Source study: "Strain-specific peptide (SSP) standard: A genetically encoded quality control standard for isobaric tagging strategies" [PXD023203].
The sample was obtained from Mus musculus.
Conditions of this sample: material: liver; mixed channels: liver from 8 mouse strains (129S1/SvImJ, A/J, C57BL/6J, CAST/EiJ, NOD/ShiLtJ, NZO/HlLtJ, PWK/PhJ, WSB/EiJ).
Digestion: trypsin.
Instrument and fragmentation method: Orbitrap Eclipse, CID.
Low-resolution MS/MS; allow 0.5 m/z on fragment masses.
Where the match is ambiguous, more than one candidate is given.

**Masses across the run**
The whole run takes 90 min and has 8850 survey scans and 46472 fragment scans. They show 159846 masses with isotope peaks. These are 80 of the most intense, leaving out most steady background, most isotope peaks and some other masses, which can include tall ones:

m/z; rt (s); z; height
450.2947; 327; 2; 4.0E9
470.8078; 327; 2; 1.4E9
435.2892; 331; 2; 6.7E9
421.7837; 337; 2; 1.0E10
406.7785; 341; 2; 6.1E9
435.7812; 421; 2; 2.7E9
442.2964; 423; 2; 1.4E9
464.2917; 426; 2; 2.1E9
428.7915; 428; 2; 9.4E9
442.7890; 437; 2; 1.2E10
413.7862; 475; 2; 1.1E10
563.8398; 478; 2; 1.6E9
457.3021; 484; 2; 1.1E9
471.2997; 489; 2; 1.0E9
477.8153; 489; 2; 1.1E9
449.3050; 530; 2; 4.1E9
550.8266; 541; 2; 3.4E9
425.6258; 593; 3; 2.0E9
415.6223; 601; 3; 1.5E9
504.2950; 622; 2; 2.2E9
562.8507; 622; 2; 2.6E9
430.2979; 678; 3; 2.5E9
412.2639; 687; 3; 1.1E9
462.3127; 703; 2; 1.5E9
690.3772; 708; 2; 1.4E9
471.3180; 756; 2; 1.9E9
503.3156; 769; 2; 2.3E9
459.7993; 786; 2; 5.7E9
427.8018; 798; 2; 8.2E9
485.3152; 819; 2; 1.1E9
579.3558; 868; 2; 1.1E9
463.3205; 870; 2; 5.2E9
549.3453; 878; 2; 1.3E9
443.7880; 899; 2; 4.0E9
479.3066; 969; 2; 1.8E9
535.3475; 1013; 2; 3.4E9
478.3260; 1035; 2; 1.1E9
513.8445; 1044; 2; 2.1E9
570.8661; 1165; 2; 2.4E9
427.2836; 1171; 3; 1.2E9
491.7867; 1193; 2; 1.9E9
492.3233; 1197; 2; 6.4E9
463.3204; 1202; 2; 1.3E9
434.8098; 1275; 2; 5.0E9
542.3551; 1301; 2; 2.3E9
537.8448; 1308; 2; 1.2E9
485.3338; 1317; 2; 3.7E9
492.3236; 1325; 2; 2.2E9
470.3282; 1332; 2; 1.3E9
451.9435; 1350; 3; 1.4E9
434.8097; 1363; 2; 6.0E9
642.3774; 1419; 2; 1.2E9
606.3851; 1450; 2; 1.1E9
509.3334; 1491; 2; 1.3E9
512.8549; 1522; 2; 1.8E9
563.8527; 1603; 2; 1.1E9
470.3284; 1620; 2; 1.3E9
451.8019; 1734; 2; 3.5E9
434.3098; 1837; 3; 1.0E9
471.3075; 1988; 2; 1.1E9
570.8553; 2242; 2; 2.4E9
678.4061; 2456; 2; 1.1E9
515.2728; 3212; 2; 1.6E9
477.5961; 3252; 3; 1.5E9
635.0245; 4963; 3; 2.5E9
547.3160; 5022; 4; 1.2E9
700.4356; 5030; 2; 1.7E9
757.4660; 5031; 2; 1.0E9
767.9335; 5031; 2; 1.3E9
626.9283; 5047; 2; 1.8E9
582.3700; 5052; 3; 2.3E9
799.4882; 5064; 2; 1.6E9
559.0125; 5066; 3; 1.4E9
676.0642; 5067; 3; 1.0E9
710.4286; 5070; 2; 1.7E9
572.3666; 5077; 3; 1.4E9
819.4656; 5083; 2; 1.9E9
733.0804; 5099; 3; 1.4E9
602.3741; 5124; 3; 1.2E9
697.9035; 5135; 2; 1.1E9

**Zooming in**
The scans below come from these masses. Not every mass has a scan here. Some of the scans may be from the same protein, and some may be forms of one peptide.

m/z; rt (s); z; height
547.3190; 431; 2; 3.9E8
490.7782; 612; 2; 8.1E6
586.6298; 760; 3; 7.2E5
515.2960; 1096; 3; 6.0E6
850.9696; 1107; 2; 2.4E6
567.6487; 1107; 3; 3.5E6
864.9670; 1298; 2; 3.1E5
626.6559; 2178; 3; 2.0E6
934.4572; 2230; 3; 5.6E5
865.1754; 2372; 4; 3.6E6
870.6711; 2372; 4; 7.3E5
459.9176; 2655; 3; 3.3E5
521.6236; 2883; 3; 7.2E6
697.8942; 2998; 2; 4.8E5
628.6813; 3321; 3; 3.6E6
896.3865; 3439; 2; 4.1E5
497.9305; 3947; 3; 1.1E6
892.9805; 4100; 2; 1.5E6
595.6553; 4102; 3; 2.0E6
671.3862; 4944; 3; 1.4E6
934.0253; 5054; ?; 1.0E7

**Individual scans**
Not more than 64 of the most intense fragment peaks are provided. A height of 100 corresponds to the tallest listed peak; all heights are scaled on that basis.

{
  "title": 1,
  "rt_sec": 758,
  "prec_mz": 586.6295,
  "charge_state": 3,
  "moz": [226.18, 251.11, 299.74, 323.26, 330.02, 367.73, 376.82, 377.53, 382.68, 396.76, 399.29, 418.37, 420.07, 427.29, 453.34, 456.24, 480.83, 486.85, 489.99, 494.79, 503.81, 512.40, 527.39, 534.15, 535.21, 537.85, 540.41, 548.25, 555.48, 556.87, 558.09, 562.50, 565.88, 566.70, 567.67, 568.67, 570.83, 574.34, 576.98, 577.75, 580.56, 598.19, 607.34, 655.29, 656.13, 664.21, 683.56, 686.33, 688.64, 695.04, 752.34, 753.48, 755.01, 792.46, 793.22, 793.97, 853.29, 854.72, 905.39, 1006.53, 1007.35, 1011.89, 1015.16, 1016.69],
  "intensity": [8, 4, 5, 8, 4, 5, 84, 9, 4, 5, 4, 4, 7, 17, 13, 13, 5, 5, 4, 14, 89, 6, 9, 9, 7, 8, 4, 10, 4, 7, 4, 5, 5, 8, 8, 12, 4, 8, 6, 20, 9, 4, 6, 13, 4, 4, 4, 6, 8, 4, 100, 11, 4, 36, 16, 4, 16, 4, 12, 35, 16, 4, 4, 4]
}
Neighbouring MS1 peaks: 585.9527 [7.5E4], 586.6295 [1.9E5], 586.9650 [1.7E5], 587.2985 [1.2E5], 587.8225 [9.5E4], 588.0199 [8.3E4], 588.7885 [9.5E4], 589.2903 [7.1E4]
Rank 1: (tmtpro)-DQDELTPGAAGHSR
Posterior probability: 0.99
Other contenders: none
From: Scaffold attachment factor B2 (Safb2, Q80YR5)
Annotation: 399.29 [y3], 456.24 [y4], 527.39 [y5], 598.19 [y6], 655.29 [y7], 752.34 [y8], 376.82 [y8^2], 853.29 [y9], 427.29 [y9^2], 905.39 [b5], 453.34 [b5^2], 1006.53 [b6], 503.81 [b6^2], 792.46 [b13^2], 548.25 [b2 or y11^2], 656.13 [y7 isotope], 753.48 [y8 isotope], 1007.35 [b6 isotope]

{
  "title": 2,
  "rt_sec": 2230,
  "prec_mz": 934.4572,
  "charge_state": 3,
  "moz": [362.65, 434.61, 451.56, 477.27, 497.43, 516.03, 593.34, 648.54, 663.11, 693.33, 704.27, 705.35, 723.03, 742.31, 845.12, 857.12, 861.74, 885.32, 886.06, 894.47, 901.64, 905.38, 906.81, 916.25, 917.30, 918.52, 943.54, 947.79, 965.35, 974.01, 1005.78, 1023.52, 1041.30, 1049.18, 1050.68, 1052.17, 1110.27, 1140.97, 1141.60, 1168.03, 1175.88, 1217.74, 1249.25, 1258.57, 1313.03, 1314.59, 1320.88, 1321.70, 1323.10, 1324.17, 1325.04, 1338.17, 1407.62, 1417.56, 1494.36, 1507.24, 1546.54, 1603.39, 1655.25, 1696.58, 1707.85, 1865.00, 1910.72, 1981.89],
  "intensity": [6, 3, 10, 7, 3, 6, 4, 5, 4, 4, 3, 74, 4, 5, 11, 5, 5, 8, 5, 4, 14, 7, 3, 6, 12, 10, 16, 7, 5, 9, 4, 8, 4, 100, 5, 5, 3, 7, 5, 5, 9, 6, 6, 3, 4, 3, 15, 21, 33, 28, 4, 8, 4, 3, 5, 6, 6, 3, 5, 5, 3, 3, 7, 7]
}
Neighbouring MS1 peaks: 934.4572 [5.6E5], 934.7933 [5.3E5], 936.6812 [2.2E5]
Rank 1: (tmtpro)-GDLDPDDREEGTSSTAEEAAK(tmtpro)
Posterior probability: 0.99
Other contenders: none
From: Methionine aminopeptidase 2 (Metap2, O08663)
Annotation: 593.34 [y3], 1023.52 [y7], 1049.18 [y17^2], 477.27 [b2], 705.35 [b4], 917.30 [b6], 1175.88 [b20^2], 905.38 [y6-NH3], 1981.89 [y16-H2O]

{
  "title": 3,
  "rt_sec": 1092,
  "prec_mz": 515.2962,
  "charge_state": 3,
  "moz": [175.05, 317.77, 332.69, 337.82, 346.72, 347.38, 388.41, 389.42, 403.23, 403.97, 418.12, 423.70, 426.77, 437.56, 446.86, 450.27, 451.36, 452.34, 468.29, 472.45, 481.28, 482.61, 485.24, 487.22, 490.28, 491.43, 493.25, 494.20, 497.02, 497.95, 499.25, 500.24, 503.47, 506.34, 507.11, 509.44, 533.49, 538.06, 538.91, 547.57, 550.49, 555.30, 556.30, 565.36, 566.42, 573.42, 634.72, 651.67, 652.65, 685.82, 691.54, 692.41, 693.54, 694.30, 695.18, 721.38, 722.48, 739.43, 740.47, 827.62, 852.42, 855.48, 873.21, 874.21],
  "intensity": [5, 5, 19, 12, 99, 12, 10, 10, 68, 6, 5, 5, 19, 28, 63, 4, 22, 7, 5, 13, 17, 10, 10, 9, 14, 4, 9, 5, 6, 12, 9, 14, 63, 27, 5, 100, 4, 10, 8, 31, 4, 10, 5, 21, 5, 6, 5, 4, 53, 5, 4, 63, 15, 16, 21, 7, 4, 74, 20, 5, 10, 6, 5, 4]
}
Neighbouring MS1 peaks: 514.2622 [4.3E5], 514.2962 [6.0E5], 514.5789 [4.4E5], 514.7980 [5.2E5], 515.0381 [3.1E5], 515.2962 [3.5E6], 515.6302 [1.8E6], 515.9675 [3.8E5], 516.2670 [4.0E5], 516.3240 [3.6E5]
Rank 1: (tmtpro)-YSHLSSNK(tmtpro)
Posterior probability: 0.99
Other contenders: none
From: Peroxisomal coenzyme A diphosphatase NUDT7 (Nudt7, Q99P30)
Annotation: 451.36 [y1], 565.36 [y2], 739.43 [y4], 852.42 [y5], 426.77 [y5^2], 468.29 [b1], 555.30 [b2], 692.41 [b3], 346.72 [b3^2], 403.23 [b4^2], 446.86 [b5^2], 490.28 [b6^2], 547.57 [b7^2], 481.28 [b6-H2O^2], 509.44 [parent-H2O^3], 452.34 [y1 isotope], 566.42 [y2 isotope], 693.54 [b3 isotope], 740.47 [y4 isotope]

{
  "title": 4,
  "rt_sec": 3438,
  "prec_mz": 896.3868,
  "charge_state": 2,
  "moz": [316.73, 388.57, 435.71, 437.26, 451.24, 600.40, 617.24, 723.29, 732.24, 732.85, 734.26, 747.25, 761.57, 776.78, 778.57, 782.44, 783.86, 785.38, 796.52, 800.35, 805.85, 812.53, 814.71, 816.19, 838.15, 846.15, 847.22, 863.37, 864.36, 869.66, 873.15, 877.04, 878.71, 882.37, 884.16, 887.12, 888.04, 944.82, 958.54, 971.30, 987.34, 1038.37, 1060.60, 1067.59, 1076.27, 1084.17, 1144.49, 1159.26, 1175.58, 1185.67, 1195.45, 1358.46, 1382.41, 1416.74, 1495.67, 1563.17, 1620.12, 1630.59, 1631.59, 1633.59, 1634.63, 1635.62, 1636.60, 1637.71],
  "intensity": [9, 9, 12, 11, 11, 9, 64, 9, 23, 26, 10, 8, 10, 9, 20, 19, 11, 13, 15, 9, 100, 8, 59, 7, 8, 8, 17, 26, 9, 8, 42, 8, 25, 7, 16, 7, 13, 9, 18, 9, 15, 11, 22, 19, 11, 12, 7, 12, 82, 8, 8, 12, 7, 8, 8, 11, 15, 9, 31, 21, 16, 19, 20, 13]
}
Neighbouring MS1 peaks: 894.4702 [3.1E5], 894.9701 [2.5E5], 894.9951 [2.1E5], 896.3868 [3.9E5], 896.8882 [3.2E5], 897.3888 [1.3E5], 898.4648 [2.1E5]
Rank 1: not identified

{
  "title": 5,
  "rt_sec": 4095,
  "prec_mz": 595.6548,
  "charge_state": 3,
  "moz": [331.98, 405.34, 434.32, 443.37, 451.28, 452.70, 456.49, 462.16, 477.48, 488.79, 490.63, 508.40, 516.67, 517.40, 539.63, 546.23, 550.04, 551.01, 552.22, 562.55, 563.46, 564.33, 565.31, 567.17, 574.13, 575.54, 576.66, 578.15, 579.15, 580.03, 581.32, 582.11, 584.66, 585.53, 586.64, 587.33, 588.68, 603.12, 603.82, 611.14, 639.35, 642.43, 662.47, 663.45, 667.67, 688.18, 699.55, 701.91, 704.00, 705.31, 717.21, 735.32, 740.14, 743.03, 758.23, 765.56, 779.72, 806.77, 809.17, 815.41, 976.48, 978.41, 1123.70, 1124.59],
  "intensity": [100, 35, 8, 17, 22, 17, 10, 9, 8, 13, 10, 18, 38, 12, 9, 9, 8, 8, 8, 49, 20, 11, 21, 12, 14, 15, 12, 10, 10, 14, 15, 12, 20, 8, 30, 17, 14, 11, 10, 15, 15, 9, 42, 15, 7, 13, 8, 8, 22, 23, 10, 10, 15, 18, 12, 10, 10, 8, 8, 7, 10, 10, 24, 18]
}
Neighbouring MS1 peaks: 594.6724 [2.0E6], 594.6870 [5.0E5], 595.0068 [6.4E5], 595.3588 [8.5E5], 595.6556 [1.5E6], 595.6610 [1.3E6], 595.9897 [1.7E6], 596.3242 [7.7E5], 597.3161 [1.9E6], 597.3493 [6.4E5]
Rank 1: (tmtpro)-EPGEVC(cam)FPGGK(tmtpro)
Posterior probability: 0.99
Other contenders: none
From: Peroxisomal coenzyme A diphosphatase NUDT7 (Nudt7, Q99P30)
Annotation: 451.28 [y1], 508.40 [y2], 565.31 [y3], 662.47 [y4], 331.98 [y4^2], 405.34 [y5^2], 434.32 [b1], 976.48 [b6], 488.79 [b6^2], 1123.70 [b7], 562.55 [b7^2], 611.14 [b8^2], 639.35 [b9^2], 663.45 [y4 isotope], 1124.59 [b7 isotope]

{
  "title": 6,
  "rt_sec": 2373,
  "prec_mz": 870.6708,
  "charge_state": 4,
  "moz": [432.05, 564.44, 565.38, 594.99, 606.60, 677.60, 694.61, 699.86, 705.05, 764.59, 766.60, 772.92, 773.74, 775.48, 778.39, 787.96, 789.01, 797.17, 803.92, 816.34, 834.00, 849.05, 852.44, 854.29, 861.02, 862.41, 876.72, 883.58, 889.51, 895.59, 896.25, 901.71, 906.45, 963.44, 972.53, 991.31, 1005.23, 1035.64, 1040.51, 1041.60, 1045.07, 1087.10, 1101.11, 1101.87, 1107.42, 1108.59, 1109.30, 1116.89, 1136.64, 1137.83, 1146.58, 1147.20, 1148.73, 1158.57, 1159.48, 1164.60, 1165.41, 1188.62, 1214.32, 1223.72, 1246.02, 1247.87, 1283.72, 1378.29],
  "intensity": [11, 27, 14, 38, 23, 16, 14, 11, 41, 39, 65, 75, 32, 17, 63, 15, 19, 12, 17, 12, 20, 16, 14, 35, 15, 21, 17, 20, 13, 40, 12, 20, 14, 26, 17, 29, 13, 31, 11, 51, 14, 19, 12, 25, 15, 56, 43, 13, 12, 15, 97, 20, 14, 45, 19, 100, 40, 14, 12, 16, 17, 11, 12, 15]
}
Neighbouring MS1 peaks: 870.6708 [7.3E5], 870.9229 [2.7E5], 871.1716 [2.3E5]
Rank 1: (tmtpro)-MQVDQEEPHTEEQQQQPQTPAENK(tmtpro) + a sodium ion in place of a proton (+21.982 Da) (site open)
Posterior probability: 0.90
Other contenders: none
From: Heat shock 70 kDa protein 4 (Hspa4, Q61316)
Annotation: 694.61 [y3], 862.41 [y5], 432.05 [y5^2], 963.44 [y6], 1188.62 [y8], 594.99 [y8^2], 991.31 [y14^2], 1041.60 [y15^2], 1158.57 [y17^2], 772.92 [y17^3], 901.71 [y20^3], 564.44 [b2], 778.39 [b4], 906.45 [b5], 1035.64 [b6], 1164.60 [b7], 699.86 [b9^2], 1146.58 [b16^2], 889.51 [b5-NH3], 1165.41 [b7 isotope]

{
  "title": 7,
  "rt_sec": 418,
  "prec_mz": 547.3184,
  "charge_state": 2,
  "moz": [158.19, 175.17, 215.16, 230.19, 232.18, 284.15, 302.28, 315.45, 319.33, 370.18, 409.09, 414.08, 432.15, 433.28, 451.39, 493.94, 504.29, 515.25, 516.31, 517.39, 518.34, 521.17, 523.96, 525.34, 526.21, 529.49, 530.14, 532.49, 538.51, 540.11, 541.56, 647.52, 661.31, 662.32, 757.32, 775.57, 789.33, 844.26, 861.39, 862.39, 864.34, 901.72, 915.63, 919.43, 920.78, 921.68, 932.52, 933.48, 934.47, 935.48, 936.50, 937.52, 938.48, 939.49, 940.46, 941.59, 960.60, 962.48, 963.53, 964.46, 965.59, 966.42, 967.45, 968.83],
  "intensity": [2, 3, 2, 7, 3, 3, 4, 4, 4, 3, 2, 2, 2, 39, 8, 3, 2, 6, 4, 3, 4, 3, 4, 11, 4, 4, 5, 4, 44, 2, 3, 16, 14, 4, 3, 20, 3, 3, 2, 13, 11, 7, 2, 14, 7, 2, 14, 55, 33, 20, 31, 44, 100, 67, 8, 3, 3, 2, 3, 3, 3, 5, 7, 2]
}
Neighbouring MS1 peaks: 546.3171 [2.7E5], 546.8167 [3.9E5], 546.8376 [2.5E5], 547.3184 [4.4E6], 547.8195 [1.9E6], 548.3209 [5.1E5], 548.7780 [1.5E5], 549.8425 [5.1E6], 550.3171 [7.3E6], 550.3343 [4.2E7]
Rank 1: (tmtpro)-QITQSGR
Posterior probability: 0.95
Other contenders: none
From: Peroxisomal coenzyme A diphosphatase NUDT7 (Nudt7, Q99P30)
Annotation: 175.17 [y1], 232.18 [y2], 319.33 [y3], 661.31 [y6], 433.28 [b1], 647.52 [b3], 775.57 [b4], 862.39 [b5], 919.43 [b6], 518.34 [a2], 538.51 [parent-H2O^2], 662.32 [y6 isotope]

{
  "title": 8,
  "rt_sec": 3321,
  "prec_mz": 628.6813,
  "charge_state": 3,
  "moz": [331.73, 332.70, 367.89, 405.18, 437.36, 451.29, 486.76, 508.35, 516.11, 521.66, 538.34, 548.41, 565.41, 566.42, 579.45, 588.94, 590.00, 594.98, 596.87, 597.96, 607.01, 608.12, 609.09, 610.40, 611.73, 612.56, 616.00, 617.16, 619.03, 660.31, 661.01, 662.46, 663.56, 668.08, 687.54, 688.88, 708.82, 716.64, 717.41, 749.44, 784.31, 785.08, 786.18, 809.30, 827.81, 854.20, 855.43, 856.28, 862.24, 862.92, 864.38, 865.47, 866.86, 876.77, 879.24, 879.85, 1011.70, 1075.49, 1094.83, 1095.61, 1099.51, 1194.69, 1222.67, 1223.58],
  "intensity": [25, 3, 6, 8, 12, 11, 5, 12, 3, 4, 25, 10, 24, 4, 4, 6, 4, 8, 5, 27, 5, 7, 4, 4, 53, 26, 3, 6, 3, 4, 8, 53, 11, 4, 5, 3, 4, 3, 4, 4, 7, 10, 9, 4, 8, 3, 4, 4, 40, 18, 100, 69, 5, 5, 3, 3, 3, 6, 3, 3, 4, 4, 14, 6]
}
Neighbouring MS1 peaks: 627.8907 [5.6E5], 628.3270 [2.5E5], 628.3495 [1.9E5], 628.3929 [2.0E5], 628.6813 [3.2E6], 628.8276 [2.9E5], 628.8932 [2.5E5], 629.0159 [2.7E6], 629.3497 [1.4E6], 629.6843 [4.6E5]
Compared with scan 5, this peptide measures about 99.08 Da heavier. Shared peaks include scan 5's y1, y2, y3, y4, y4^2 and y5^2. Moved by the same mass, divided by the ion's charge: that scan's b6 to 1075.49 (b7 here), b6^2 to 538.34 (b7^2 here), b7 to 1222.67 (b8 here), b7^2 to 611.73 (b8^2 here), b9^2 to 688.88 (b10^2 here).
Rank 1: (tmtpro)-REPGEVCFPGGK(tmtpro)
Posterior probability: 0.99
Other contenders: none
From: Peroxisomal coenzyme A diphosphatase NUDT7 (Nudt7, Q99P30)
Annotation: 451.29 [y1], 508.35 [y2], 565.41 [y3], 662.46 [y4], 331.73 [y4^2], 405.18 [y5^2], 1011.70 [y7], 687.54 [b3], 437.36 [b5^2], 486.76 [b6^2], 1075.49 [b7], 538.34 [b7^2], 1222.67 [b8], 611.73 [b8^2], 688.88 [b10^2], 717.41 [b11^2], 548.41 [y3-NH3], 566.42 [y3 isotope], 663.56 [y4 isotope], 1223.58 [b8 isotope]

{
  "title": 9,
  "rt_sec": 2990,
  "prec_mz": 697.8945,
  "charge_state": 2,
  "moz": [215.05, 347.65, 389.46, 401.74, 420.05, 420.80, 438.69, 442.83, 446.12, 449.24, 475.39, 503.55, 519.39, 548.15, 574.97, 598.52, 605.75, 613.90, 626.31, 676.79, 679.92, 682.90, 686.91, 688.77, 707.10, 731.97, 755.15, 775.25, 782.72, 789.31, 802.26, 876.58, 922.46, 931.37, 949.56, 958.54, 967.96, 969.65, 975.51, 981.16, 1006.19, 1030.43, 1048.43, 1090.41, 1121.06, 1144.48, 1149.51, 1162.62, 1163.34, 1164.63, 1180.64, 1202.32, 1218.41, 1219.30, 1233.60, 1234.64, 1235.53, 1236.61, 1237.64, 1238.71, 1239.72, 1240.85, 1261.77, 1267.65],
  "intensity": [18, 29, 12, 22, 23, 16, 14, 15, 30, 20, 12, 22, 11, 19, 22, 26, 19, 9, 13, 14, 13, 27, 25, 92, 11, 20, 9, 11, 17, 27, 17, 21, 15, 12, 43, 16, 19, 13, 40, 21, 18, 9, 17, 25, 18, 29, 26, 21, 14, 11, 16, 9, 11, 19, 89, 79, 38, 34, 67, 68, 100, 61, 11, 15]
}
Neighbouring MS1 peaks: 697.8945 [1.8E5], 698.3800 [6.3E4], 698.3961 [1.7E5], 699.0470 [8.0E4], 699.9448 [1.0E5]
Rank 1: (tmtpro)-DSVTLEVTAR
Posterior probability: 0.98
Other contenders: none
From: Protein-glucosylgalactosylhydroxylysine glucosidase (Pgghg, Q8BP56)
Annotation: 446.12 [y4], 789.31 [y7], 975.51 [y9], 420.05 [b1], 707.10 [b4], 949.56 [b6], 1048.43 [b7], 1149.51 [b8], 802.26 [b5-H2O], 931.37 [b6-H2O], 1030.43 [b7-H2O], 688.77 [parent-H2O^2]

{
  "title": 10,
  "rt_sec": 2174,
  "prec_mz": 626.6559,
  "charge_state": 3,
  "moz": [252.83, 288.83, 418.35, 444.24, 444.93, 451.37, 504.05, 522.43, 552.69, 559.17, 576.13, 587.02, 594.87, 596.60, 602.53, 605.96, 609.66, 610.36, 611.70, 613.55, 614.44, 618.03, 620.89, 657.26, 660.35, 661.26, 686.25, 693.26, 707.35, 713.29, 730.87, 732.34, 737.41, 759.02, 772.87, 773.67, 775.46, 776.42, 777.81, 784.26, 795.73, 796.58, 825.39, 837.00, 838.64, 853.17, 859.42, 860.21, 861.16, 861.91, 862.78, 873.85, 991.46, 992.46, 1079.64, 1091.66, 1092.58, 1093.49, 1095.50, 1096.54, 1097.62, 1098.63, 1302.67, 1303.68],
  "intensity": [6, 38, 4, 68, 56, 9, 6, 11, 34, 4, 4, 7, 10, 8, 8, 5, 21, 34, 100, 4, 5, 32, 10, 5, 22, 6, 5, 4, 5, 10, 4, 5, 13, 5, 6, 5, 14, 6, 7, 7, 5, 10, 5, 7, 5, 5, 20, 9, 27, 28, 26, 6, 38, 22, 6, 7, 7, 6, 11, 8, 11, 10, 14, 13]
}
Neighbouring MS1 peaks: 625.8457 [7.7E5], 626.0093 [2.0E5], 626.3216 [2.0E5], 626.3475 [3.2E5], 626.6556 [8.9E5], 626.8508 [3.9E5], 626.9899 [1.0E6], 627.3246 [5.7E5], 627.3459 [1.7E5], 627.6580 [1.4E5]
Rank 1: (tmtpro)-RDPVDTDDT(fo)ATALR
Posterior probability: 0.45
Other contenders: (tmtpro)-RDPVDTDDTAT(fo)ALR (prob. 0.40)
Positional isomers that this scan does not fully resolve.
From: Peroxisomal coenzyme A diphosphatase NUDT7 (Nudt7, Q99P30)
Annotation under the best match: 660.35 [y6], 775.46 [y7], 991.46 [y9], 1302.67 [y12], 288.83 [b2^2], 444.24 [b5^2], 552.69 [b7^2], 609.66 [b8^2], 859.42 [a5], 620.89 [parent-H2O^3], 661.26 [y6 isotope], 776.42 [y7 isotope], 992.46 [y9 isotope], 1303.68 [y12 isotope]

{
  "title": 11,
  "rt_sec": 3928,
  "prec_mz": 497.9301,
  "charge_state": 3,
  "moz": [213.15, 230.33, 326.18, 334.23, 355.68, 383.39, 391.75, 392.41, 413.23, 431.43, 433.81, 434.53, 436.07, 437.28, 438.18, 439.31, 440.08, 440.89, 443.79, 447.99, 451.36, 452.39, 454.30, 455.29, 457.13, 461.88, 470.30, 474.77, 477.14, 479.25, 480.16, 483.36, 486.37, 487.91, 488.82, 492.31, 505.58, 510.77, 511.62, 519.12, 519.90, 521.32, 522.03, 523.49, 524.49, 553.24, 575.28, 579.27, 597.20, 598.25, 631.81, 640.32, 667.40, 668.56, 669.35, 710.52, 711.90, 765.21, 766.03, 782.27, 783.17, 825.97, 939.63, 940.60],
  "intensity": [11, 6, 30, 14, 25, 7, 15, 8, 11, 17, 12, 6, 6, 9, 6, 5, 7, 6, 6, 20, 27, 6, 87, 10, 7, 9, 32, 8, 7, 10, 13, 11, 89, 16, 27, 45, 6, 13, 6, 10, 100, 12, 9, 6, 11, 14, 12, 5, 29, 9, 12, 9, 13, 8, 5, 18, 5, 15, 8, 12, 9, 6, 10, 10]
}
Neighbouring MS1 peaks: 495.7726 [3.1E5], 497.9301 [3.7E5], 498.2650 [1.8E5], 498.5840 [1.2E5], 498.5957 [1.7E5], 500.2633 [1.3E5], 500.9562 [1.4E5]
Rank 1: (tmtpro)-EYLDNVQLGH
Posterior probability: 0.99
Other contenders: none
From: ATP-binding cassette sub-family D member 3 (Abcd3, P55096)
Annotation: 213.15 [y2], 326.18 [y3], 454.30 [y4], 553.24 [y5], 667.40 [y6], 334.23 [y6^2], 782.27 [y7], 391.75 [y7^2], 597.20 [b2], 710.52 [b3], 939.63 [b5], 470.30 [b5^2], 519.90 [b6^2], 640.32 [b8^2], 437.28 [y4-NH3], 579.27 [b2-H2O], 510.77 [b6-H2O^2], 492.31 [parent-H2O^3], 455.29 [y4 isotope], 598.25 [b2 isotope]

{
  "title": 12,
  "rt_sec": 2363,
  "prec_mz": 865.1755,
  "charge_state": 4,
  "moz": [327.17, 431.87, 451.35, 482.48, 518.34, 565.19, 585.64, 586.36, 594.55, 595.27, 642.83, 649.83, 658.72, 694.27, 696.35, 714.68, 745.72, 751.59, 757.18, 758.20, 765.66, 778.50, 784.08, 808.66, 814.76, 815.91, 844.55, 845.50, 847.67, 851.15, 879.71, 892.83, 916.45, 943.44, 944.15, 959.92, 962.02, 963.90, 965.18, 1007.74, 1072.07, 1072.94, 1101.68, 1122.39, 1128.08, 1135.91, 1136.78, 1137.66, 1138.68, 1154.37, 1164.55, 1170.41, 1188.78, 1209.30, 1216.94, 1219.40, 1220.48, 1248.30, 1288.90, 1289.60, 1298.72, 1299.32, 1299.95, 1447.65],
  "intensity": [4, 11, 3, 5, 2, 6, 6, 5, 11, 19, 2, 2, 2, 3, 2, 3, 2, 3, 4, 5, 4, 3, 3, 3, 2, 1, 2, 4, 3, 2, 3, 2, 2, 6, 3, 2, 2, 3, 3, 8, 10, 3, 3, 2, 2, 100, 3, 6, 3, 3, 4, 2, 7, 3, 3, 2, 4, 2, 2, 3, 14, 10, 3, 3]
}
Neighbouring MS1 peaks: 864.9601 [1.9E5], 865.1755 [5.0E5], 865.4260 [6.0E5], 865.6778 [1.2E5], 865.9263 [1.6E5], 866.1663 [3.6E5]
Compared with scan 6, the neutral mass is about 21.98 Da lighter. Shared peaks include scan 6's b4, b7, y5^2, y8 and y8^2. Moved by the same mass, divided by the ion's charge: scan 6's b16^2 to 1135.91.
Rank 1: (tmtpro)-MQVDQEEPHTEEQQQQPQTPAENK(tmtpro)
Posterior probability: 0.99
Other contenders: none
From: Heat shock 70 kDa protein 4 (Hspa4, Q61316)
Annotation: 451.35 [y1], 431.87 [y5^2], 482.48 [y6^2], 1188.78 [y8], 595.27 [y8^2], 778.50 [b4], 1164.55 [b7], 879.71 [b12^2], 943.44 [b13^2], 1007.74 [b14^2], 1135.91 [b16^2], 1248.30 [b18^2], 1298.72 [b19^2 or y9-H2O]

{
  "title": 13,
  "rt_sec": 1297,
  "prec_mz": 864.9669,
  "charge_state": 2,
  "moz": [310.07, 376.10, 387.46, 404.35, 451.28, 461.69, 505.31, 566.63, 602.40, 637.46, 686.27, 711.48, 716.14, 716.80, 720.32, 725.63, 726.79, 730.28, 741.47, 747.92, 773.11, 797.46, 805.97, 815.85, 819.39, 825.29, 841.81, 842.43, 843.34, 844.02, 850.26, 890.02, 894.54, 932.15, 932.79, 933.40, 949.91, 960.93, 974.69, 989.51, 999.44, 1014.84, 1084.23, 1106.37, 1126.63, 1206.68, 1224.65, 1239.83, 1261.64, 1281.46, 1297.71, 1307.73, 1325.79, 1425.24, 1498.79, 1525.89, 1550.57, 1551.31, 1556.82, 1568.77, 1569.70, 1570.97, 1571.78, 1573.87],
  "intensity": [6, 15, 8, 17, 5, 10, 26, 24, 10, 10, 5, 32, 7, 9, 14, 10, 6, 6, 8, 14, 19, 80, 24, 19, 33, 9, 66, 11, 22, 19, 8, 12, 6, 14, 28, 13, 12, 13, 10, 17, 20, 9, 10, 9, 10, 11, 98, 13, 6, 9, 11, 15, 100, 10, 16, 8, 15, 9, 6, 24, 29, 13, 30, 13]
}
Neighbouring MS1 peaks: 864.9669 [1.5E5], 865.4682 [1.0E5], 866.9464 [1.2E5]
Rank 1: (tmtpro)-VTPQSDGSSS(fo)K(tmtpro)
Posterior probability: 0.65
Other contenders: (tmtpro)-VTPQSDGS(fo)SSK(tmtpro) (prob. 0.10); (tmtpro)-VTPQSDGSS(fo)SK(tmtpro) (prob. 0.10)
Positional isomers that this scan does not fully resolve.
From: Heat shock 70 kDa protein 4 (Hspa4, Q61316)
Annotation under the best match: 451.28 [y1], 566.63 [y2], 797.46 [y5], 999.44 [y7], 1224.65 [y9], 1325.79 [y10], 404.35 [b1], 505.31 [b2], 602.40 [b3], 730.28 [b4], 989.51 [b7], 894.54 [y6-H2O], 1206.68 [y9-H2O], 1307.73 [y10-H2O], 1261.64 [b10-NH3]

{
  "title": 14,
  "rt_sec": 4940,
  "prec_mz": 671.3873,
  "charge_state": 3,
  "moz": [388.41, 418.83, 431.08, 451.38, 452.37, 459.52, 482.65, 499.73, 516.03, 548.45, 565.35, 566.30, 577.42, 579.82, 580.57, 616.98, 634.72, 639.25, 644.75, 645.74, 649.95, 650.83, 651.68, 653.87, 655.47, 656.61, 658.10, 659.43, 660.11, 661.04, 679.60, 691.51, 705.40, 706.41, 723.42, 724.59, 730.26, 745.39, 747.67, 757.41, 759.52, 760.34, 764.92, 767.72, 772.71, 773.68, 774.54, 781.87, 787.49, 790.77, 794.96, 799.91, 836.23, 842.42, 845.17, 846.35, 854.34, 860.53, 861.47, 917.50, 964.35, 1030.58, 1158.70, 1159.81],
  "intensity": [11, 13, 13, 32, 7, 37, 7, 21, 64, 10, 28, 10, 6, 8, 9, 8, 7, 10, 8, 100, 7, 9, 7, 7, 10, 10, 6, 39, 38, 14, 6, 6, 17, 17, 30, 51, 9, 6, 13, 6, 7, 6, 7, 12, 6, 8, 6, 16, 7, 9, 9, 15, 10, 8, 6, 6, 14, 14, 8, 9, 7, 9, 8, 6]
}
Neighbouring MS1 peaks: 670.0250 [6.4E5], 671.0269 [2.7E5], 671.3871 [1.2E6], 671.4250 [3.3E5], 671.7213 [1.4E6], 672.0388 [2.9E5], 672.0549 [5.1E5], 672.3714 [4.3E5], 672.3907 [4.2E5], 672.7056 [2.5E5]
Rank 1: (tmtpro)-AGQSVIGLQMGTNK(tmtpro)
Posterior probability: 0.99
Other contenders: none
From: Calponin-3 (Cnn3, Q9DAW9)
Annotation: 451.38 [y1], 565.35 [y2], 723.42 [y4], 854.34 [y5], 548.45 [y7^2], 790.77 [y12^2], 860.53 [b6], 917.50 [b7], 459.52 [b7^2], 1030.58 [b8], 516.03 [b8^2], 1158.70 [b9], 579.82 [b9^2], 645.74 [b10^2], 724.59 [b12^2], 705.40 [y4-H2O], 706.41 [y4-NH3], 842.42 [b6-H2O], 452.37 [y1 isotope], 566.30 [y2 isotope], 861.47 [b6 isotope], 1159.81 [b9 isotope]

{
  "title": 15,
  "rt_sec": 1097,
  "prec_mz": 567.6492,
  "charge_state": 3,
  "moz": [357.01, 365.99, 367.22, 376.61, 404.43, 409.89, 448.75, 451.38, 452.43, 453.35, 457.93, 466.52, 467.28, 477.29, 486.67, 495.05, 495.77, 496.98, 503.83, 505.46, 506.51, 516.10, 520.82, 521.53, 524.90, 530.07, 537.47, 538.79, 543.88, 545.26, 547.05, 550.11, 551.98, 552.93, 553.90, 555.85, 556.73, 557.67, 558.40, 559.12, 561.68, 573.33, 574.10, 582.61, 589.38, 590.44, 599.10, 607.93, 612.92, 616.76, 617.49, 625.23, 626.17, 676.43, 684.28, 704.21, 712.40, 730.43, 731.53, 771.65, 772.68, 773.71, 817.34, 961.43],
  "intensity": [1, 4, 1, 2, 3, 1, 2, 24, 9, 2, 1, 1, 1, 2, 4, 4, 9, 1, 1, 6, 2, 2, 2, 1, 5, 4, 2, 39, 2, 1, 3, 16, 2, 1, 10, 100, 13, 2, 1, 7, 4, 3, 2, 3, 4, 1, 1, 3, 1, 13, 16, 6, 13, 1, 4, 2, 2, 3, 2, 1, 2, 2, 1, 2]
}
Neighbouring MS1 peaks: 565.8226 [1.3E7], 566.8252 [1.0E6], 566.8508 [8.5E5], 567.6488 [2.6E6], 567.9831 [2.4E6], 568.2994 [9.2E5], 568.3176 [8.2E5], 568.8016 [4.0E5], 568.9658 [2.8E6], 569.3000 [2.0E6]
Rank 1: (tmtpro)-VTPQSDGSSSK(tmtpro)
Posterior probability: 0.99
Other contenders: none
From: Heat shock 70 kDa protein 4 (Hspa4, Q61316)
Annotation: 451.38 [y1], 550.11 [y8^2], 404.43 [b1], 505.46 [b2], 730.43 [b4], 538.79 [b8^2], 582.61 [b9^2], 626.17 [b10^2], 616.76 [b10-H2O^2], 452.43 [y1 isotope], 506.51 [b2 isotope]

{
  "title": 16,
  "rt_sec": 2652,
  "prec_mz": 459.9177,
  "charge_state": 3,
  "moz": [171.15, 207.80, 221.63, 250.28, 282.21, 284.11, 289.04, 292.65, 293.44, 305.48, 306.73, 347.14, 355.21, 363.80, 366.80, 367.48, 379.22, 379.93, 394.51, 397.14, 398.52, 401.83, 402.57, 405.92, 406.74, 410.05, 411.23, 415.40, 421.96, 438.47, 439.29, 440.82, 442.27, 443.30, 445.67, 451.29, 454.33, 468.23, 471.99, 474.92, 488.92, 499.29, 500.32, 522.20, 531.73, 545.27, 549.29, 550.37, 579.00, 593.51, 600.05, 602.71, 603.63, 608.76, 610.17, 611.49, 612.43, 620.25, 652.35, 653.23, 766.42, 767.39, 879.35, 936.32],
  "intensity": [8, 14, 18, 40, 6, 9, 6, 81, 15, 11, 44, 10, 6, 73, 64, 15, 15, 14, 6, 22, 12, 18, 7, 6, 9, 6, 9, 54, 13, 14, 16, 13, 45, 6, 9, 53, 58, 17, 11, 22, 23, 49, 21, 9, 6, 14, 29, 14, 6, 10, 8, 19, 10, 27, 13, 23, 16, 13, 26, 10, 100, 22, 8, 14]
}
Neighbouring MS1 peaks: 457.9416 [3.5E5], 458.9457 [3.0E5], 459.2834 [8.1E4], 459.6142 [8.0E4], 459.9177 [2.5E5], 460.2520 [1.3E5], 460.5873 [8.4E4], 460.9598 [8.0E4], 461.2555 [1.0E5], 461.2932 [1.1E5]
Rank 1: (tmtpro)-HGINCFINR
Posterior probability: 0.99
Other contenders: none
From: T-complex protein 1 subunit beta (Cct2, P80314)
Annotation: 289.04 [y2], 549.29 [y4], 652.35 [y5], 766.42 [y6], 879.35 [y7], 442.27 [b1], 221.63 [b1^2], 499.29 [b2], 250.28 [b2^2], 306.73 [b3^2], 363.80 [b4^2], 415.40 [b5^2], 488.92 [b6^2], 545.27 [b7^2], 443.30 [b1 isotope], 500.32 [b2 isotope], 550.37 [y4 isotope], 653.23 [y5 isotope], 767.39 [y6 isotope]

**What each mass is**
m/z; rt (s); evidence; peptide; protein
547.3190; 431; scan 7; (tmtpro)-QITQSGR; Nudt7
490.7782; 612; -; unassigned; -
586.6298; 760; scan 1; (tmtpro)-DQDELTPGAAGHSR; Safb2
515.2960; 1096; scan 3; (tmtpro)-YSHLSSNK(tmtpro); Nudt7
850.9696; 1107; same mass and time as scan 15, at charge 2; (tmtpro)-VTPQSDGSSSK(tmtpro); Hspa4
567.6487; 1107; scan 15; (tmtpro)-VTPQSDGSSSK(tmtpro); Hspa4
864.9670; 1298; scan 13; (tmtpro)-VTPQSDGSSS(fo)K(tmtpro) (site uncertain); Hspa4
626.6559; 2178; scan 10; (tmtpro)-RDPVDTDDT(fo)ATALR (site uncertain); Nudt7
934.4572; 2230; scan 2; (tmtpro)-GDLDPDDREEGTSSTAEEAAK(tmtpro); Metap2
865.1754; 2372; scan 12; (tmtpro)-MQVDQEEPHTEEQQQQPQTPAENK(tmtpro); Hspa4
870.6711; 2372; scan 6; (tmtpro)-MQVDQEEPHTEEQQQQPQTPAENK(tmtpro) and a sodium ion in place of a proton (+21.982 Da), position not fixed by the fragments; Hspa4
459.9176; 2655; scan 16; (tmtpro)-HGINCFINR; Cct2
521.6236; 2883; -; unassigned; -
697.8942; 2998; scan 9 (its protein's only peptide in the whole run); (tmtpro)-DSVTLEVTAR; Pgghg (rests on one peptide)
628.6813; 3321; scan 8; (tmtpro)-REPGEVCFPGGK(tmtpro); Nudt7
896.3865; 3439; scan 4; unassigned; -
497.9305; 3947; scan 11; (tmtpro)-EYLDNVQLGH; Abcd3
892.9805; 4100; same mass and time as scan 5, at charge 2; (tmtpro)-EPGEVC(cam)FPGGK(tmtpro); Nudt7
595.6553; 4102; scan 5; (tmtpro)-EPGEVC(cam)FPGGK(tmtpro); Nudt7
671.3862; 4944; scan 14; (tmtpro)-AGQSVIGLQMGTNK(tmtpro); Cnn3
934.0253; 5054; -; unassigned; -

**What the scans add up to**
- Scans 3, 5, 7, 8 and 10: 5 peptides of Peroxisomal coenzyme A diphosphatase NUDT7 (Nudt7, Q99P30). These scans cover residues 32-39, 66-91 and 162-168 of its 236 residues.
- Scans 6, 12, 13 and 15: 2 peptides of Heat shock 70 kDa protein 4 (Hspa4, Q61316). These scans cover residues 467-477 and 522-545 of its 841 residues.